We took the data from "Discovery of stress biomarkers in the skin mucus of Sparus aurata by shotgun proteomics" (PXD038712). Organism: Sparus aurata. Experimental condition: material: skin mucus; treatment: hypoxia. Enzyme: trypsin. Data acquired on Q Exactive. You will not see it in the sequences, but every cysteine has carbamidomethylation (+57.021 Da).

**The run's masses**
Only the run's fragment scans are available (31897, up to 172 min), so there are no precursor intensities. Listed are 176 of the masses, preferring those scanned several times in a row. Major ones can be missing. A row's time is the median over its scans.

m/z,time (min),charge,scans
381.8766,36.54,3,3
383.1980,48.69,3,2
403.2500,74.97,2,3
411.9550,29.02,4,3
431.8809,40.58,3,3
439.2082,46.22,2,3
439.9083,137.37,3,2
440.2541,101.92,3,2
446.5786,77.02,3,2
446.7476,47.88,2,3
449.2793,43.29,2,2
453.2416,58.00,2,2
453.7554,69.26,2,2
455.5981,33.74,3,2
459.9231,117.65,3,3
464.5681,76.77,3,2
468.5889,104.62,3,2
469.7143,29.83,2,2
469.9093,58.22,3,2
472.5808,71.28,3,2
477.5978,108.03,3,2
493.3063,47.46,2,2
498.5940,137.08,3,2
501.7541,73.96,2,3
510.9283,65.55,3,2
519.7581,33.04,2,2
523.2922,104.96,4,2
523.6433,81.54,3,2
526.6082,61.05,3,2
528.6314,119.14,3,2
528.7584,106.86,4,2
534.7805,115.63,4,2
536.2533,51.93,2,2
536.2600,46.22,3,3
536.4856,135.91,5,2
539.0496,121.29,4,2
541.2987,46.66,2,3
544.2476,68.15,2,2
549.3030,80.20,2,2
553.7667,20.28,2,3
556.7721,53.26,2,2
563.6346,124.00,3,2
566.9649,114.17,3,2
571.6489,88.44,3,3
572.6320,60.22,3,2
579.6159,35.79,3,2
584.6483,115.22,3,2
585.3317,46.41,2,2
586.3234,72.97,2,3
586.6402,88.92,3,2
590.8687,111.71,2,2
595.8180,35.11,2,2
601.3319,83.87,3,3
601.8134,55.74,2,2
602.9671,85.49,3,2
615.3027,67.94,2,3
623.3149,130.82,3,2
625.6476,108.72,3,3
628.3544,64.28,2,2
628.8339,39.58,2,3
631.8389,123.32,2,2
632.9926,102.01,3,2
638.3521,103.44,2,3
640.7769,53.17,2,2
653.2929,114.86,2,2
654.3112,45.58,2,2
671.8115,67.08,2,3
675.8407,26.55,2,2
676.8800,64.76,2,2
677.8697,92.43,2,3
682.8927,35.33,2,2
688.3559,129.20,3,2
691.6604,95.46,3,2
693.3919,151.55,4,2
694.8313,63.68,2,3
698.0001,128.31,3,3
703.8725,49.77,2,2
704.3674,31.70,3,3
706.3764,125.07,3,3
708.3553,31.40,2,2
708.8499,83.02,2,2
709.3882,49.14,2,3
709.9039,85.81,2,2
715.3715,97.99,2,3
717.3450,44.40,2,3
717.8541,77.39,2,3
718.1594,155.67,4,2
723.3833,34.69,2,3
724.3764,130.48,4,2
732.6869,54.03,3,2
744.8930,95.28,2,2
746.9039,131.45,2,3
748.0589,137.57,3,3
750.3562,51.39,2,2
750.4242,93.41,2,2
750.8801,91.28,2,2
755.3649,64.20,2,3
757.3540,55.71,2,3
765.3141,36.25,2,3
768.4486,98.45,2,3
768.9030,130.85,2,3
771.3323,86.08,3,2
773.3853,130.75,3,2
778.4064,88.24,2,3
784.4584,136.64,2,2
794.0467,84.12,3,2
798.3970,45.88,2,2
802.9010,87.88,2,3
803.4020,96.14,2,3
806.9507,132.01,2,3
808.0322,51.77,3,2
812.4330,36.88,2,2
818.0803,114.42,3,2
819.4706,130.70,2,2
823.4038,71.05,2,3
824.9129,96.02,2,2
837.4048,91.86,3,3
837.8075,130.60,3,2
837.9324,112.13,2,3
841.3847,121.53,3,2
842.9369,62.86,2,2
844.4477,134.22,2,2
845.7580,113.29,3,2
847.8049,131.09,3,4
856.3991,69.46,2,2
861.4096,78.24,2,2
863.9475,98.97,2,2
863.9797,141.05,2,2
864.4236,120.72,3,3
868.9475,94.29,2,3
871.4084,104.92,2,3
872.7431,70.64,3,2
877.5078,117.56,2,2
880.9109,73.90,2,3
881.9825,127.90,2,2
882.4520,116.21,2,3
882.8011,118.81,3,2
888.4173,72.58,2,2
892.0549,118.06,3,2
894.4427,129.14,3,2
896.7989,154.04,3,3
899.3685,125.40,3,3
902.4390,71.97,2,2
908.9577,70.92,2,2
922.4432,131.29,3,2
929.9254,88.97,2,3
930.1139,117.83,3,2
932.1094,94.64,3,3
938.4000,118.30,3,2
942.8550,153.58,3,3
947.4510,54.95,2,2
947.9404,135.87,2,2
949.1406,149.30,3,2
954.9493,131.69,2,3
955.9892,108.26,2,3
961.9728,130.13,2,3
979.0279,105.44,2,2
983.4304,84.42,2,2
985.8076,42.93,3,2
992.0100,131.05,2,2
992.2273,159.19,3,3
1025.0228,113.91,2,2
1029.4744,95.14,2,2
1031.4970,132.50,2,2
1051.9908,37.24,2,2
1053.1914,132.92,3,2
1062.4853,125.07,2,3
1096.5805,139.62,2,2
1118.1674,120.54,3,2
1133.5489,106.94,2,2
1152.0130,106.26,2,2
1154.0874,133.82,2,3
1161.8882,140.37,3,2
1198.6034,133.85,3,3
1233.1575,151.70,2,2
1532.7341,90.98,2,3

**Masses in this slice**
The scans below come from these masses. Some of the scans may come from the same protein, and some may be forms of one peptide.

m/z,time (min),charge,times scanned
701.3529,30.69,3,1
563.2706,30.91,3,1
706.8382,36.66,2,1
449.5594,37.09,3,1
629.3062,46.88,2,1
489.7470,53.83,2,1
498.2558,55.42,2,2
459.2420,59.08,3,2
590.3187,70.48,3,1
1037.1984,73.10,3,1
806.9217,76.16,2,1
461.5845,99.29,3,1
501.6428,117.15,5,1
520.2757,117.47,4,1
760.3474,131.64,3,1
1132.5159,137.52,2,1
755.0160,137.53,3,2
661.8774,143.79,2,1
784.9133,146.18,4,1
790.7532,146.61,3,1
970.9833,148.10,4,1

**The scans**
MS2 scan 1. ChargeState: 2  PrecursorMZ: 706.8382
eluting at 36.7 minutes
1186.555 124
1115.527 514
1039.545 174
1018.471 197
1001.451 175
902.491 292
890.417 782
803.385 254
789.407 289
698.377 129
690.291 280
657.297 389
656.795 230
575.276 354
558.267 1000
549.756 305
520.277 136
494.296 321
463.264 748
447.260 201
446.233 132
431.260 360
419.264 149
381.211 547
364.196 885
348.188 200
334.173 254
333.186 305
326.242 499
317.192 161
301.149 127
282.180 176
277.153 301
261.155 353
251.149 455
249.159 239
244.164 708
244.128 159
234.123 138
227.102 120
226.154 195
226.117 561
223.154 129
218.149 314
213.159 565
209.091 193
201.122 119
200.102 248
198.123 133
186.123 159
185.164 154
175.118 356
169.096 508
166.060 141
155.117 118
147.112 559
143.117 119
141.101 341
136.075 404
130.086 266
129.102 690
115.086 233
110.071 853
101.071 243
Matched peaks: 101.071 immonium Q; 175.118 y1; 209.091 b2-18; 227.102 b2; 317.192 y3; 446.233 y4; 549.756 y10-17^2+; 558.267 y10^2+; 575.276 y5; 803.385 y7; 890.417 y8; 1001.451 y9-17; 1018.471 y9; 1115.527 y10; 1186.555 y11
First choice: EPAPQSLDEEAAR
P(correct): 99%
Apparently also in the isolation window: AQTAHLVLEDGTR, charge 2, m/z 705.87; its peaks: 200.102 b2; 301.149 b3; 333.186 y3; 789.407 y7; 902.491 y8; 1039.545 y9

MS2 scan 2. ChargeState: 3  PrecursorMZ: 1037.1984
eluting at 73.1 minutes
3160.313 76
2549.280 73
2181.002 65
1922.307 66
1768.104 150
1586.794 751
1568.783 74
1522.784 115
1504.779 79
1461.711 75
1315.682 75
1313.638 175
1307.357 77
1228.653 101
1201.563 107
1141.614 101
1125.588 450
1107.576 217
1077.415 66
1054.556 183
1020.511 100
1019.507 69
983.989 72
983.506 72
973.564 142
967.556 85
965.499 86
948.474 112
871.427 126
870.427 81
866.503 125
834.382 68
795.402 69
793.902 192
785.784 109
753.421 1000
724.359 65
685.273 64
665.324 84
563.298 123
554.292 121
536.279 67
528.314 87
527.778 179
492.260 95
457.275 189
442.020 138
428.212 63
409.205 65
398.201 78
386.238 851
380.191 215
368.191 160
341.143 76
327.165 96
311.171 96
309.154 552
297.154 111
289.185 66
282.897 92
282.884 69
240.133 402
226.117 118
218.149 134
Matched peaks: none made
First choice: unidentified

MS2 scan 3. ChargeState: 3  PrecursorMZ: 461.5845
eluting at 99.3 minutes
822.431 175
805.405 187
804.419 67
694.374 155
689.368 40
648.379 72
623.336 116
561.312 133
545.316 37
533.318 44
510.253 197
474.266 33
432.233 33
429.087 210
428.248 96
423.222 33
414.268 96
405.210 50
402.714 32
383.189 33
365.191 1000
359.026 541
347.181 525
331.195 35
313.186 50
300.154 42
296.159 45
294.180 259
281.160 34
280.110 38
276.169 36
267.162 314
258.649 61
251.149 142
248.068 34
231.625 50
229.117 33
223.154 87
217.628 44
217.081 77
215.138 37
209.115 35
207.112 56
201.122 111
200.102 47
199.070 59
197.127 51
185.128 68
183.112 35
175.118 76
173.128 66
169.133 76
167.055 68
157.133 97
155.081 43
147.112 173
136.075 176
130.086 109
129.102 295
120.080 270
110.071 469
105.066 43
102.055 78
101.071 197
Matched peaks: 101.071 immonium Q; 102.055 immonium E; 110.071 immonium H; 120.080 immonium F; 129.102 y1-18; 130.086 y1-17; 147.112 y1; 157.133 internal AL-28; 169.133 internal PV-28; 173.128 internal LS-28; 183.112 internal LS-18; 185.128 internal AL; 197.127 internal PV; 199.070 internal SE-18; 200.102 internal QA; 201.122 internal LS; 217.081 internal SE; 223.154 a2; 231.625 b4^2+; 251.149 b2; 276.169 y2-18; 281.160 b5^2+; 294.180 y2; 313.186 internal QAL; 347.181 b3-18; 365.191 b3; 402.714 y7-18^2+; 405.210 y3-18; 423.222 y3; 428.248 b8-18^2+; 510.253 y4; 533.318 a5; 561.312 b5; 623.336 y5; 689.368 b6; 694.374 y6; 804.419 y7-18; 805.405 y7-17; 822.431 y7
First choice: HINPVQALSEFK
P(correct): 99%

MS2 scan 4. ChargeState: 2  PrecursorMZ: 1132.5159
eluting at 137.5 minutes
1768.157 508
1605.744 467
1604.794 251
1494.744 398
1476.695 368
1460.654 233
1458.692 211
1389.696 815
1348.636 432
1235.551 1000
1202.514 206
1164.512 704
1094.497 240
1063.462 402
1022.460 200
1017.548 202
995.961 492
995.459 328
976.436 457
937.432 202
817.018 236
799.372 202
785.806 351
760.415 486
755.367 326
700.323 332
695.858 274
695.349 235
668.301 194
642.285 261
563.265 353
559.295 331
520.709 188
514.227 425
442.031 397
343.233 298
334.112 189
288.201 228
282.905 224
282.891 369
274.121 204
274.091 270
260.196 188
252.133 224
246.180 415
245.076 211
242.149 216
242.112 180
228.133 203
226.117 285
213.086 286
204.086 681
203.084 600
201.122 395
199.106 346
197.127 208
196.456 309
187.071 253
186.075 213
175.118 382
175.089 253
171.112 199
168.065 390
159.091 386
Matched peaks: 159.091 immonium W; 175.089 a2; 203.084 b2; 246.180 y2; 274.121 b3; 514.227 internal PTWE; 563.265 y5; 642.285 internal PTWEQ; 700.323 y6; 755.367 internal PTWEQL; 976.436 y8; 995.459 y17^2+; 995.961 y17^2+ M+1; 1022.460 y18-17^2+; 1063.462 y9; 1164.512 y10; 1235.551 y11; 1348.636 y12; 1458.692 y13-18; 1476.695 y13; 1605.744 y14
First choice: AMAPTWEQLATSFEHSDDVK with an M+1 precursor
P(correct): 99%

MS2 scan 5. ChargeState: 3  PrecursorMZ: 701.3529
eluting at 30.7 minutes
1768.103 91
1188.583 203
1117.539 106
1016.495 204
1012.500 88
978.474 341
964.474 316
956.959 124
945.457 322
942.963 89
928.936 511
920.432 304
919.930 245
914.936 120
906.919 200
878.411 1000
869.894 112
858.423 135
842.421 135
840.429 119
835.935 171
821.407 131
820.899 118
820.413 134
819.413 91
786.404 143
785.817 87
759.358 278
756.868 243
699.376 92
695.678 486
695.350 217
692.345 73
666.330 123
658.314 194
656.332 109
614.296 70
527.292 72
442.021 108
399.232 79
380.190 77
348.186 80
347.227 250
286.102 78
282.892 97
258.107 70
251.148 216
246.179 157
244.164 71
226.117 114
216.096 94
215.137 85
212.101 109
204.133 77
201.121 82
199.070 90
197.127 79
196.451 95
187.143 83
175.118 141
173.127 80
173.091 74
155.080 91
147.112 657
Matched peaks: 147.112 y1; 173.127 internal SL-28; 201.121 internal SL; 216.096 internal QS; 246.179 y2; 258.107 internal EQ; 347.227 y3; 399.232 b3; 527.292 b4; 656.332 b5; 692.345 b11^2+; 695.350 precursor-18^3+; 695.678 precursor-17^3+; 756.868 b12^2+; 820.899 b13^2+; 821.407 b13^2+ M+1; 869.894 b14-17^2+; 878.411 b14^2+; 919.930 b15-18^2+; 920.432 b15-18^2+ M+1; 928.936 b15^2+; 964.474 y16-18^2+; 978.474 b16^2+
First choice: RLEQENQSLREEQDTVK
P(correct): 99%

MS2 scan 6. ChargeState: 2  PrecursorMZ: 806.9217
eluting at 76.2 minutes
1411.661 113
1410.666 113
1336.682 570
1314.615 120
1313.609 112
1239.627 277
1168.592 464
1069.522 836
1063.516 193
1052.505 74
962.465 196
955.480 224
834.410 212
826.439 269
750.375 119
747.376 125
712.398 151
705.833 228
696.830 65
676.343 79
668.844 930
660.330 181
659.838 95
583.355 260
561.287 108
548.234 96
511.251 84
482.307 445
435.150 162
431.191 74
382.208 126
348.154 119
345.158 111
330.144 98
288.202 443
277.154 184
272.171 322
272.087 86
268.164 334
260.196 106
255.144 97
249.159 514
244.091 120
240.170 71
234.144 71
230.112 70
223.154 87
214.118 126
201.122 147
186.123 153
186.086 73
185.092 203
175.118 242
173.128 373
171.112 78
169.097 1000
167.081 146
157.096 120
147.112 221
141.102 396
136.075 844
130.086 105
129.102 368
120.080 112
Matched peaks: 136.075 immonium Y; 141.102 internal PA-28; 169.097 internal PA; 171.112 internal AV; 175.118 y1; 186.123 internal VN-28; 214.118 internal VN; 244.091 internal NE; 249.159 a2; 255.144 y2-17; 268.164 internal PAV; 272.171 y2; 277.154 b2; 382.208 internal PAVN; 482.307 y4; 511.251 internal PAVNE; 583.355 y5; 659.838 y12-18^2+; 660.330 y12-17^2+; 668.844 y12^2+; 712.398 y6; 750.375 y13^2+; 826.439 y7; 955.480 y8; 1052.505 y9-17; 1069.522 y9; 1168.592 y10; 1239.627 y11; 1336.682 y12
First choice: LYPAVNENETPLPR
P(correct): 99%
Apparently also in the isolation window: TVPSYTQSAAAMDLR, charge 2, m/z 805.90; its peaks: 201.122 b2; 288.202 y2; 676.343 y6; 747.376 y7; 834.410 y8; 962.465 y9; 1063.516 y10; 1313.609 y12; 1410.666 y13

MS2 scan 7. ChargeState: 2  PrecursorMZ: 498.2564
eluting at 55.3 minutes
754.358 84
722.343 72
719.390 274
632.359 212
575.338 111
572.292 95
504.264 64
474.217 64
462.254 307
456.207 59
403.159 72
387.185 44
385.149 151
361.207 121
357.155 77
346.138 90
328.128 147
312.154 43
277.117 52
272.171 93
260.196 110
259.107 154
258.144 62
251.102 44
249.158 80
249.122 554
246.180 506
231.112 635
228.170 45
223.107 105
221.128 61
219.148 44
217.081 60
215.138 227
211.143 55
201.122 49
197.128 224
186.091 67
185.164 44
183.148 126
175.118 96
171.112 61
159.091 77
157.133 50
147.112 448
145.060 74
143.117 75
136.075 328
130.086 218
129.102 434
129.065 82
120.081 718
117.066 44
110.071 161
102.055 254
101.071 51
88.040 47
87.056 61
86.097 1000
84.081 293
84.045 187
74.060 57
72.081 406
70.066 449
Matched peaks: 72.081 immonium V; 74.060 immonium T; 84.045 immonium E-18; 84.081 immonium K-17; 86.097 immonium L/I; 88.040 immonium D; 102.055 a1; 117.066 internal SG-28; 120.081 immonium F; 129.102 y1-18; 130.086 y1-17; 143.117 internal GL-28; 145.060 internal SG; 147.112 y1; 171.112 internal GL; 197.128 internal LT-18; 215.138 internal LT; 217.081 internal TD; 228.170 y2-18; 246.180 y2; 249.122 a2; 258.144 internal SGL; 259.107 b2-18; 277.117 b2; 346.138 b3-18; 361.207 y3; 387.185 internal GLTD; 403.159 b4-18; 462.254 y4; 575.338 y5; 632.359 y6; 719.390 y7
First choice: EFSGLTDVK
P(correct): 99%

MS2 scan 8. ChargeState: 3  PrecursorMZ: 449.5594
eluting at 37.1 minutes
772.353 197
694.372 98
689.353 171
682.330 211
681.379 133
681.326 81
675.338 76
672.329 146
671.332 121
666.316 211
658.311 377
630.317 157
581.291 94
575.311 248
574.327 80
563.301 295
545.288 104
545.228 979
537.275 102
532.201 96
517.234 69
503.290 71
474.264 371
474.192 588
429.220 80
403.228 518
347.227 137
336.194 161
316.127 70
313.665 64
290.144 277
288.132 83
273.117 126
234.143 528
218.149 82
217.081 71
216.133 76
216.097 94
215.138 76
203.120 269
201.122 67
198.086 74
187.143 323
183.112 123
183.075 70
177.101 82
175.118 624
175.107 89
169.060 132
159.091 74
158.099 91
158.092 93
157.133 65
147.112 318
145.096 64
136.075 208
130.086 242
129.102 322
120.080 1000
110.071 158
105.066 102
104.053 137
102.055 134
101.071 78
Matched peaks: 158.092 y1-17; 175.118 y1; 273.117 b5^2+; 290.144 y2; 403.228 y3; 474.192 b4; 474.264 y4; 517.234 a5; 545.228 b5; 575.311 y5; 630.317 a6; 658.311 b6; 672.329 y6-17; 689.353 y6; 772.353 b7
First choice: DRSDALNTAIDR
P(correct): 99%

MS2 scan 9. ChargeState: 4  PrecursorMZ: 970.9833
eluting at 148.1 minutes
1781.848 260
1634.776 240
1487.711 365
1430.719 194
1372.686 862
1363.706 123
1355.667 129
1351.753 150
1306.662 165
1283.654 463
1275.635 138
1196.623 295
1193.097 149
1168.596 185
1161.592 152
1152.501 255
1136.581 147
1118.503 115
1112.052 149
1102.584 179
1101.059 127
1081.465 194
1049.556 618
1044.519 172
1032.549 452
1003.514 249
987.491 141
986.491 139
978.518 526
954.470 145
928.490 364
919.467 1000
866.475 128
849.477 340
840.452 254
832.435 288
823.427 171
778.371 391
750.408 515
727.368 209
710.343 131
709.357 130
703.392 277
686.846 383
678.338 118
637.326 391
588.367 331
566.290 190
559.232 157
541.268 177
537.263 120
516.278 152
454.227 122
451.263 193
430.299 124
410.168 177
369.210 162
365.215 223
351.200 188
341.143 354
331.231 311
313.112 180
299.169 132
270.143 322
Matched peaks: 270.143 internal PAT; 299.169 b3; 331.231 y3; 341.143 internal PNE; 369.210 internal PATV; 410.168 internal FFD; 430.299 y4; 454.227 internal PNEL; 516.278 internal PATVF; 541.268 b5; 588.367 y6; 678.338 y13-17^2+; 686.846 y13^2+; 703.392 y7; 709.357 b7-18; 710.343 b7-17; 727.368 b7; 823.427 b8-17; 832.435 y8; 840.452 b8; 919.467 y9; 986.491 b9-17; 987.491 b9-17 M+1; 1003.514 b9; 1032.549 y10; 1102.584 b10; 1161.592 y11; 1275.635 y12; 1355.667 y13-17; 1372.686 y13; 1487.711 y14; 1634.776 y15; 1781.848 y16
First choice: GLQNQSVLYVQDSLDAPATVFFDPNELSEDGTVALK
P(correct): 99%

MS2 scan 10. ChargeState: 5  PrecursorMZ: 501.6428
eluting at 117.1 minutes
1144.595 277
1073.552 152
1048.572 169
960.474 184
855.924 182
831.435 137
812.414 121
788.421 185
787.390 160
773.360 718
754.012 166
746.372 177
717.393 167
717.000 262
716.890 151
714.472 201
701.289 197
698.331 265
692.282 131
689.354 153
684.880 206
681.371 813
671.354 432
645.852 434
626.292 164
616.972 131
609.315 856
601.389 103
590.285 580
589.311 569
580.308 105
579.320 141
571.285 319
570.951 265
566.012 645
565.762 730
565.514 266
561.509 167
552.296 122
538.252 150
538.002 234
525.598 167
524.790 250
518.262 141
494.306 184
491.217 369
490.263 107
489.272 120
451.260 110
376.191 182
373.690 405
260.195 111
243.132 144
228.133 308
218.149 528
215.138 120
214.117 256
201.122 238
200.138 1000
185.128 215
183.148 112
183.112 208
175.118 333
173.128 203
Matched peaks: 175.118 y1; 200.138 a3; 228.133 b3; 373.690 y6^2+; 552.296 y4; 570.951 y15^3+; 571.285 y15^3+ M+1; 609.315 y5; 717.000 y19^3+; 746.372 y6; 787.390 y14^2+; 855.924 y15^2+
First choice: AGVQGDEHHGGRDLESLHGFVMR
P(correct): 90%

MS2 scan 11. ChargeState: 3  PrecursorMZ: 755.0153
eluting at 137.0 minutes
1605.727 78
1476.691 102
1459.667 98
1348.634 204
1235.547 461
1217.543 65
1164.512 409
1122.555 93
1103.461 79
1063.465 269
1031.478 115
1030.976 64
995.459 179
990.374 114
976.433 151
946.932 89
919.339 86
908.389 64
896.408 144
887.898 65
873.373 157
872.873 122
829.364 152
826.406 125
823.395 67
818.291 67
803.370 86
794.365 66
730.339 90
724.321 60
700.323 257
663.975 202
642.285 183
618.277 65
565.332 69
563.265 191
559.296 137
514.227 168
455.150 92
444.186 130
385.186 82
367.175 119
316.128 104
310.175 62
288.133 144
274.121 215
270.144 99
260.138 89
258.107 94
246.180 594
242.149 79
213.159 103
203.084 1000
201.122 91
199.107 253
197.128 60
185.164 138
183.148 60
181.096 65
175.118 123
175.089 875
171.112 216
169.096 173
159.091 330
Matched peaks: 159.091 immonium W; 169.096 internal AP; 171.112 internal PT-28; 175.089 a2; 181.096 internal PT-18; 199.107 internal PT; 203.084 b2; 242.149 internal QL; 246.180 y2; 258.107 internal EQ; 260.138 internal TW-28; 270.144 internal APT; 274.121 b3; 288.133 internal TW; 316.128 internal WE; 367.175 internal PTW-18; 385.186 internal PTW; 444.186 internal WEQ; 455.150 internal HSDD; 514.227 internal PTWE; 563.265 y5; 618.277 y11^2+; 642.285 internal PTWEQ; 663.975 y17^3+; 700.323 y6; 730.339 y13-17^2+; 794.365 y14-18^2+; 803.370 y14^2+; 829.364 y7; 887.898 y15-17^2+; 896.408 y15^2+; 946.932 y16^2+; 976.433 y8; 995.459 y17^2+; 1030.976 y18^2+; 1031.478 y18^2+ M+1; 1063.465 y9; 1164.512 y10; 1217.543 y11-18; 1235.547 y11; 1348.634 y12; 1459.667 y13-17; 1476.691 y13; 1605.727 y14
First choice: AMAPTWEQLATSFEHSDDVK
P(correct): 99%

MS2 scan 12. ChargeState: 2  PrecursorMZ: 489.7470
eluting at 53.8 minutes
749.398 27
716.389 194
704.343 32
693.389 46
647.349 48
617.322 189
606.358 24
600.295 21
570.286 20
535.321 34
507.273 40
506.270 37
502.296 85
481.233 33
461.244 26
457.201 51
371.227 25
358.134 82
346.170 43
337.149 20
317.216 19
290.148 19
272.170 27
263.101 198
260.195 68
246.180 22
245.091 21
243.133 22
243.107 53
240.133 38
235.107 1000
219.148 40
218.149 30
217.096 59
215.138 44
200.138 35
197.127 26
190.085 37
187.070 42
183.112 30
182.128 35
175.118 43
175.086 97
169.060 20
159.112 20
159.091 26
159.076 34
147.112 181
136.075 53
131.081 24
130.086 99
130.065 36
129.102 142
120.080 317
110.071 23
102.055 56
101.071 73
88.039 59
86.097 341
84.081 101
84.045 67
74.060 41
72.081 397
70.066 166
Matched peaks: 72.081 immonium V; 84.045 immonium Q-17; 84.081 immonium K-17; 86.097 immonium L/I; 88.039 a1; 101.071 immonium Q; 120.080 immonium F; 129.102 y1-18; 130.086 y1-17; 147.112 y1; 235.107 a2; 243.107 internal NQ; 245.091 b2-18; 260.195 y2; 263.101 b2; 358.134 internal DNQ; 371.227 y3-17; 457.201 internal VDNQ; 481.233 precursor-17^2+; 502.296 y4; 600.295 y5-17; 617.322 y5; 716.389 y6
First choice: DFVDNQLK
P(correct): 99%

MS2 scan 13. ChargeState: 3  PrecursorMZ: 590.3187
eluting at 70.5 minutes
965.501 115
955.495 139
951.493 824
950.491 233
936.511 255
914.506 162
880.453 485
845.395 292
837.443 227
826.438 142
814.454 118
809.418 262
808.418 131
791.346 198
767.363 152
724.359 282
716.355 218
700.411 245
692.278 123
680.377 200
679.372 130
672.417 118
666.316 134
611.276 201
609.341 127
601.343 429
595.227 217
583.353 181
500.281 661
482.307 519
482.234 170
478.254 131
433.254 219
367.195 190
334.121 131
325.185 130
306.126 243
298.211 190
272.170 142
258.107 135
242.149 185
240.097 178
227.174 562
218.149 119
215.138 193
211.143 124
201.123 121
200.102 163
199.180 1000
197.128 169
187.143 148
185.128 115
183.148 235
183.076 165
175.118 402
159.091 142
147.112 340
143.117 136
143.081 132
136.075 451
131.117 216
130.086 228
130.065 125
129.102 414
Against scan 6, the neutral mass is about 156.11 Da heavier. The peaks in common include scan 6's y1, y2, y4, y5 and y7. Moved by the same mass: that scan's b2 to 433.254 (b3 here).
Matched peaks: 136.075 immonium Y; 175.118 y1; 272.170 y2; 433.254 b3; 482.307 y4; 583.353 y5; 601.343 b5; 672.417 a6; 700.411 b6; 809.418 y7-17; 814.454 b7; 826.438 y7
First choice: RLYPAVNENETPLPR
P(correct): 99%

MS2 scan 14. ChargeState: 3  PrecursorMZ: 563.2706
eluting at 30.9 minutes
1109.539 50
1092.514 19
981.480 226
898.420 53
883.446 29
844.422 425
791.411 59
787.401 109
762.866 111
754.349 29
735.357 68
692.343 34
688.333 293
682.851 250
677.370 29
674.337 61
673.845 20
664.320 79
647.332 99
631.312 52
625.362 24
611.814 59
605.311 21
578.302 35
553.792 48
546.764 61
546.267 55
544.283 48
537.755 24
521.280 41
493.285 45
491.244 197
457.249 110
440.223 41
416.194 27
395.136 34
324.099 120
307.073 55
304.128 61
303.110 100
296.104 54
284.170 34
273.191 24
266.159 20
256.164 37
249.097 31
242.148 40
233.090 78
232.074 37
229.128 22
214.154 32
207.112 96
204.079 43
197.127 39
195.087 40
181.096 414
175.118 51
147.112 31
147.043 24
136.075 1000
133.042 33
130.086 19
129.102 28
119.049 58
Matched peaks: 133.042 immonium C(cam); 136.075 immonium Y; 175.118 y1; 195.087 internal HG; 204.079 internal CA-28; 214.154 internal LQ-28; 229.128 y4^2+; 232.074 internal CA; 242.148 internal LQ; 256.164 internal AAL; 296.104 a2; 303.110 internal CAA; 324.099 b2; 395.136 b3; 416.194 internal CAAL; 440.223 y4-17; 457.249 y4; 491.244 y10^2+; 544.283 y5; 546.267 y11-18^2+; 546.764 y11-17^2+; 611.814 y12^2+; 631.312 y6; 647.332 y13^2+; 673.845 y14-18^2+; 674.337 y14-17^2+; 682.851 y14^2+; 688.333 y7; 754.349 y15-17^2+; 762.866 y15^2+; 787.401 y8; 844.422 y9; 981.480 y10; 1092.514 y11-17; 1109.539 y11
First choice: YCAALQHGVGSSPGQR
P(correct): 99%

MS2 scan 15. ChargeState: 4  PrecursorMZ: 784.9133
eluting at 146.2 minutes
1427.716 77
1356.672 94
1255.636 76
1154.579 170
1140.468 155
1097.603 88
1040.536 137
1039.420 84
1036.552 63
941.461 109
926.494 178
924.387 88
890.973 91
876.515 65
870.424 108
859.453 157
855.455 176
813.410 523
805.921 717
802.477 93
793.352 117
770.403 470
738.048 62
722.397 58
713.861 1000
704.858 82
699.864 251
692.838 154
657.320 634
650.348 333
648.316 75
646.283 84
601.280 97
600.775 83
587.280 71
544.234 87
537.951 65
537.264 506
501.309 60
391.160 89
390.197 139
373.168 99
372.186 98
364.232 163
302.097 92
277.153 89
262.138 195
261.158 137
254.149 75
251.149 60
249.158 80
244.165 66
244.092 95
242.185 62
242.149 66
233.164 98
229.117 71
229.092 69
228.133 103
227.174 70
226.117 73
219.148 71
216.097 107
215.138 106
Matched peaks: 216.097 internal TN; 226.117 internal PQ; 227.174 b2; 228.133 internal NI; 229.092 internal NN; 233.164 internal IF-28; 242.149 internal AVA; 244.092 internal QD; 249.158 internal LY-28; 251.149 internal LH; 261.158 internal IF; 262.138 y2; 277.153 internal LY; 364.232 b3; 372.186 y3-18; 373.168 y3-17; 390.197 y3; 391.160 internal FQD; 537.264 y4; 648.316 b11-18^2+; 650.348 y5; 657.320 b11^2+; 704.858 b12-18^2+; 713.861 b12^2+; 722.397 b6; 770.403 b13^2+; 805.921 b14^2+; 813.410 y6; 855.455 b15^2+; 859.453 b7; 890.973 b16^2+; 926.494 y7; 1040.536 y8; 1154.579 y9; 1255.636 y10; 1356.672 y11; 1427.716 y12
First choice: ILHTAWHPQDNIIAVATTNNLYIFQDK
P(correct): 99%

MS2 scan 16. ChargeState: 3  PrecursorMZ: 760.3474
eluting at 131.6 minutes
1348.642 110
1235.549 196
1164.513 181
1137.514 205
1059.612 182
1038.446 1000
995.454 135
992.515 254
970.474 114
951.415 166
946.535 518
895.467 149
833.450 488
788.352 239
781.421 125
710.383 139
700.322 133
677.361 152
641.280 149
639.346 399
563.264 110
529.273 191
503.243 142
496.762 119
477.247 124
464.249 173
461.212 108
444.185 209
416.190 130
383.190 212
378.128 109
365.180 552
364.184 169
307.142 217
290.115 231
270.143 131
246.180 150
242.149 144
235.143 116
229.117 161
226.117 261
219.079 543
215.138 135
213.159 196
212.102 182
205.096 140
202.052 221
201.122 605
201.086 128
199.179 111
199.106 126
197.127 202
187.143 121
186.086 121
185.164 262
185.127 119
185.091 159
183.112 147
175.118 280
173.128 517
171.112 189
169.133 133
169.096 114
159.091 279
Against scan 11, this peptide measures about 16.00 Da heavier. Shared peaks include scan 11's y2, y5, y6, y10, y11, y12 and y17^2+. Moved by the same mass: scan 11's b2 to 219.079, b3 to 290.115.
Matched peaks: 159.091 immonium W; 219.079 b2; 226.117 b3-64; 246.180 y2; 290.115 b3; 563.264 y5; 700.322 y6; 995.454 y17^2+; 1164.513 y10; 1235.549 y11; 1348.642 y12
First choice: AM(+15.99)APTWEQLATSFEHSDDVK
P(correct): 90%
Apparently also in the isolation window: FGANAILGVSLAVCK, charge 2, m/z 760.42; its peaks: 205.096 b2; 307.142 y2; 461.212 b5; 477.247 y4; 677.361 y6; 833.450 y8; 946.535 y9; 1059.612 y10

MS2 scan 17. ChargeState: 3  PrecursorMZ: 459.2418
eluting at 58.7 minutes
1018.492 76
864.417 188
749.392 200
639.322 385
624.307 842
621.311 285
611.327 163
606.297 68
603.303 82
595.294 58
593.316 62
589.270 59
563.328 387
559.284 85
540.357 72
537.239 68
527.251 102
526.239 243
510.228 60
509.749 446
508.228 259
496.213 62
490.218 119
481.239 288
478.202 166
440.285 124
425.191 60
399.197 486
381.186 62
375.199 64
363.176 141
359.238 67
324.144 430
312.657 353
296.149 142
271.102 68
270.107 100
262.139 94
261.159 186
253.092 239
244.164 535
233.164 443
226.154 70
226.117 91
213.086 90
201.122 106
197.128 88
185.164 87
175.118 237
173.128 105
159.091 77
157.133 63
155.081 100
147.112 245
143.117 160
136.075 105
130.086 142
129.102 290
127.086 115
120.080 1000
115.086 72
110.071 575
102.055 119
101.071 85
Matched peaks: 101.071 immonium Q; 110.071 immonium H; 129.102 y1-18; 130.086 y1-17; 147.112 y1; 159.091 immonium W; 226.117 internal PQ; 253.092 internal HD; 262.139 y2; 296.149 a2; 312.657 y5^2+; 324.144 b2; 363.176 internal PQH; 381.186 y3-18; 399.197 y3; 425.191 b3; 478.202 internal PQHD; 508.228 b4-18; 510.228 y4-17; 526.239 b4; 527.251 y4; 606.297 y5-18; 611.327 a5; 621.311 b5-18; 624.307 y5; 639.322 b5
First choice: HWTTLIPQHDK
P(correct): 99%

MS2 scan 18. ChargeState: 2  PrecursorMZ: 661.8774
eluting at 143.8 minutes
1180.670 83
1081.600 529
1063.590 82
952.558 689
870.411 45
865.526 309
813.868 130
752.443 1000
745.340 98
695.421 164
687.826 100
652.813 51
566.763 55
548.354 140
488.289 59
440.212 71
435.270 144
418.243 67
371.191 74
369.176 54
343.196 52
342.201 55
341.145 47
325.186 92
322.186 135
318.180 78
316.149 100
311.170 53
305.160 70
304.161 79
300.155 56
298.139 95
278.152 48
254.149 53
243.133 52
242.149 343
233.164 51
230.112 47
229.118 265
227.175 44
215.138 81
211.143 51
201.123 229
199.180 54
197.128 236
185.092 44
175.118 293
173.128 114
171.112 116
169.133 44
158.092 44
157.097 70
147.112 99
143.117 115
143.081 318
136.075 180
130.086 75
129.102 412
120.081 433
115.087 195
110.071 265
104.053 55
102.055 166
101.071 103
Matched peaks: 102.055 immonium E; 115.087 a2; 120.081 immonium F; 143.081 b2; 143.117 internal AV-28; 158.092 y1-17; 171.112 internal AV; 173.128 internal SI-28; 175.118 y1; 199.180 internal IL-28; 201.123 internal SI; 227.175 internal IL; 229.118 internal VE; 242.149 b3; 298.139 internal VES-18; 300.155 internal AVE; 305.160 y2-17; 316.149 internal VES; 318.180 internal IGF; 322.186 y2; 343.196 a4; 371.191 b4; 418.243 y3-17; 435.270 y3; 440.212 b5-18; 548.354 y4; 695.421 y5; 752.443 y6; 865.526 y7; 952.558 y8; 1063.590 y9-18; 1081.600 y9; 1180.670 y10
First choice: AAVESIGFILFR
P(correct): 99%

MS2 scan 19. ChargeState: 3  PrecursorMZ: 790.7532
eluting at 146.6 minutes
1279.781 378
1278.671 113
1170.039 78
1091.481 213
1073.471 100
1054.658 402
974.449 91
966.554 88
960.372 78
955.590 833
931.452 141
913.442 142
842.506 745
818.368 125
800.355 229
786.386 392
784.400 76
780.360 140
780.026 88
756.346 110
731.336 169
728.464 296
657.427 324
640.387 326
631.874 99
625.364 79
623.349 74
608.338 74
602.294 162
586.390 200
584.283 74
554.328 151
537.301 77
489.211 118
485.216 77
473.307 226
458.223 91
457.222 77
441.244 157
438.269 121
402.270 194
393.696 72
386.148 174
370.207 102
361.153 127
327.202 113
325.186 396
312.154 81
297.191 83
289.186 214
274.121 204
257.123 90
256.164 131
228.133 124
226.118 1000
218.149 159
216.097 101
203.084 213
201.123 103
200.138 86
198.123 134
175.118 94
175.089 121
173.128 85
Matched peaks: 175.089 a2; 198.123 internal PQ-28; 200.138 y2-18; 201.123 y2-17; 203.084 b2; 216.097 internal SQ; 218.149 y2; 226.118 internal PQ; 228.133 internal QV; 256.164 internal AAL; 257.123 internal NAA; 274.121 b3; 289.186 y3; 325.186 internal PQV; 327.202 internal VIN; 361.153 b4; 370.207 internal INAA; 386.148 internal CPQ; 402.270 y4; 438.269 internal PQVI; 458.223 internal SQLE; 473.307 y5; 485.216 internal CPQV; 489.211 b5; 584.283 b6-18; 586.390 y6; 602.294 b6; 623.349 internal PQVINA; 631.874 y13-17^2+; 640.387 y13^2+; 657.427 y7; 728.464 y8; 731.336 b7; 800.355 b8-18; 818.368 b8; 842.506 y9; 913.442 b9-18; 931.452 b9; 955.590 y10; 1054.658 y11; 1073.471 b10-18; 1091.481 b10
First choice: MAASQLESLCPQVINAALALAAK
P(correct): 99%

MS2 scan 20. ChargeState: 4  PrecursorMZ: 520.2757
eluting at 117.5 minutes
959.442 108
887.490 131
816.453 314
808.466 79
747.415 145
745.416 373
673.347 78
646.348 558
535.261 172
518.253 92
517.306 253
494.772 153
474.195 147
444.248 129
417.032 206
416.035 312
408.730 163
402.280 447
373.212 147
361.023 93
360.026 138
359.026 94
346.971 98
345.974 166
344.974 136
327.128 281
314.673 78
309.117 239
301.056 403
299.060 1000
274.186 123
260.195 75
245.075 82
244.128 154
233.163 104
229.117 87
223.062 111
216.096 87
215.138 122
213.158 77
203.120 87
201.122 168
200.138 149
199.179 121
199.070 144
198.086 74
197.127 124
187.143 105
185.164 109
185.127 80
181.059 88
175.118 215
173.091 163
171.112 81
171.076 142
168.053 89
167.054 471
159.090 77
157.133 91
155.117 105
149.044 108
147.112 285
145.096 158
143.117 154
Matched peaks: 147.112 y1; 199.070 b2-18; 244.128 internal TAA; 314.673 y5-18^2+; 327.128 b3-18; 373.212 y6^2+; 402.280 y3; 408.730 y7^2+; 444.248 y8^2+; 474.195 b4-18; 494.772 y9^2+; 517.306 y4; 646.348 y5; 673.347 y12^2+; 745.416 y6; 816.453 y7; 887.490 y8; 959.442 b8-18
First choice: ESQFLKDELTAAVEDVRK
P(correct): 99%

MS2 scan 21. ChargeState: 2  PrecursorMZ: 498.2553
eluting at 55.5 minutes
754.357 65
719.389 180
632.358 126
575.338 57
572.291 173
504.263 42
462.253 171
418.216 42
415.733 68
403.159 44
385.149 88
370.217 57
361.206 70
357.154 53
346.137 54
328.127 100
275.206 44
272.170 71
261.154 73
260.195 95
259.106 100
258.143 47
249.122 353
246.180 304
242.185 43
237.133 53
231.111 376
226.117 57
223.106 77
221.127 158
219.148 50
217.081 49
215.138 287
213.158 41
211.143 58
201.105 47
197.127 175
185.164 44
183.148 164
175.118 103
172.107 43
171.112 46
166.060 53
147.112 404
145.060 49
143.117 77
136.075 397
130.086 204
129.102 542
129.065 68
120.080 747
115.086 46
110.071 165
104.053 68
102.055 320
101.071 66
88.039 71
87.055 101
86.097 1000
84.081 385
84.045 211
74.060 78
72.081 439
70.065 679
The same precursor as scan 7 and at about the same time. Recurring here: scan 7's y1, y2, y3, y4, y5, y6 and y7.
Matched peaks: 72.081 immonium V; 74.060 immonium T; 84.045 immonium E-18; 84.081 immonium K-17; 86.097 immonium L/I; 88.039 immonium D; 102.055 a1; 120.080 immonium F; 129.102 y1-18; 130.086 y1-17; 143.117 internal GL-28; 145.060 internal SG; 147.112 y1; 171.112 internal GL; 197.127 internal LT-18; 215.138 internal LT; 217.081 internal TD; 246.180 y2; 249.122 a2; 258.143 internal SGL; 259.106 b2-18; 346.137 b3-18; 361.206 y3; 403.159 b4-18; 462.253 y4; 575.338 y5; 632.358 y6; 719.389 y7
First choice: EFSGLTDVK
P(correct): 99%

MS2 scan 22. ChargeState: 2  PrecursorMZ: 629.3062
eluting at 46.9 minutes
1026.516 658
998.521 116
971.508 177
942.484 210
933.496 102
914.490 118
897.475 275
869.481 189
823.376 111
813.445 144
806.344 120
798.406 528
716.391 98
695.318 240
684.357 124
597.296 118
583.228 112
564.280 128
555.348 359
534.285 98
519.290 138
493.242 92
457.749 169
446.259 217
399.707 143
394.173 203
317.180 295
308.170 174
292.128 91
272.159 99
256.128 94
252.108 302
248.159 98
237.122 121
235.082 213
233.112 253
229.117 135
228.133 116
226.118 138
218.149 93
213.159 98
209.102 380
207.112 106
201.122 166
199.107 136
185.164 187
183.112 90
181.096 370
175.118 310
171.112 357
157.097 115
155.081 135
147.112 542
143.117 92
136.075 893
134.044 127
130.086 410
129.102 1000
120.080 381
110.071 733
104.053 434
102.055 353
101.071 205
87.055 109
Matched peaks: 101.071 immonium Q; 104.053 immonium M; 129.102 y1-18; 130.086 y1-17; 136.075 immonium Y; 143.117 a2; 147.112 y1; 171.112 b2; 272.159 b3; 394.173 y3; 493.242 y4; 564.280 y5; 695.318 y6; 806.344 y7-17; 823.376 y7
First choice: IGTYQMAVCSK
P(correct): 90%

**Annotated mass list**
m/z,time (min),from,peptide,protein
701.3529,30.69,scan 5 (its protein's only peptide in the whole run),RLEQENQSLREEQDTVK,FYCO1 (rests on one peptide)
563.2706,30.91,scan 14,YCAALQHGVGSSPGQR,Prolyl endopeptidase (A0A671VWZ2)
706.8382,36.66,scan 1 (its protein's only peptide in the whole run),EPAPQSLDEEAAR,RDH13 (rests on one peptide)
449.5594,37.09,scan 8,DRSDALNTAIDR,ctnna1
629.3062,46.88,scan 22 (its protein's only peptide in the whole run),IGTYQMAVCSK,EIF2B1 (rests on one peptide)
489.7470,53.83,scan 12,DFVDNQLK,TXNDC5
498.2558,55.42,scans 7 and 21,EFSGLTDVK,TXNDC5
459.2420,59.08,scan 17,HWTTLIPQHDK,Prolyl endopeptidase (A0A671VWZ2)
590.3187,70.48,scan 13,RLYPAVNENETPLPR,RANBP9
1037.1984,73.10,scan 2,unlabelled,-
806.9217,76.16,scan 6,LYPAVNENETPLPR,RANBP9
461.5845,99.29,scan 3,HINPVQALSEFK,ctnna1
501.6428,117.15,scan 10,AGVQGDEHHGGRDLESLHGFVMR,TXNDC5
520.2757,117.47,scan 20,ESQFLKDELTAAVEDVRK,ctnna1
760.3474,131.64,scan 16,AM(+15.99)APTWEQLATSFEHSDDVK,TXNDC5
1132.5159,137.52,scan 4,AMAPTWEQLATSFEHSDDVK with an M+1 precursor,TXNDC5
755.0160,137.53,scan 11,AMAPTWEQLATSFEHSDDVK,TXNDC5
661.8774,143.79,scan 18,AAVESIGFILFR,PSMD1
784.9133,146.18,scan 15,ILHTAWHPQDNIIAVATTNNLYIFQDK,ppp2r2ab
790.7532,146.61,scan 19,MAASQLESLCPQVINAALALAAK,ctnna1
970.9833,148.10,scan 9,GLQNQSVLYVQDSLDAPATVFFDPNELSEDGTVALK,Prolyl endopeptidase (A0A671VWZ2)

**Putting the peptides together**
- Scans 3, 8, 19 and 20: 4 peptides of Catenin alpha-1 (ctnna1, A0A671TZE5). These scans cover residues 150-167, 427-438, 520-542 and 959-970 of its 975 residues.
- Scans 4, 7, 10, 11, 12, 16 and 21: 4 peptides of Thioredoxin domain-containing protein 5 (TXNDC5, A0A671VP65). These scans cover residues 197-216, 263-270, 347-355 and 384-406 of its 412 residues.
- Scans 6 and 13: 2 peptides of RAN binding protein 9 (RANBP9, A0A671X349). These scans cover residues 121-135 of its 694 residues.
- Scans 9, 14 and 17: 3 peptides of Prolyl endopeptidase (LOC115579481, A0A671VWZ2). These scans cover residues 93-128, 325-335 and 652-667 of its 710 residues.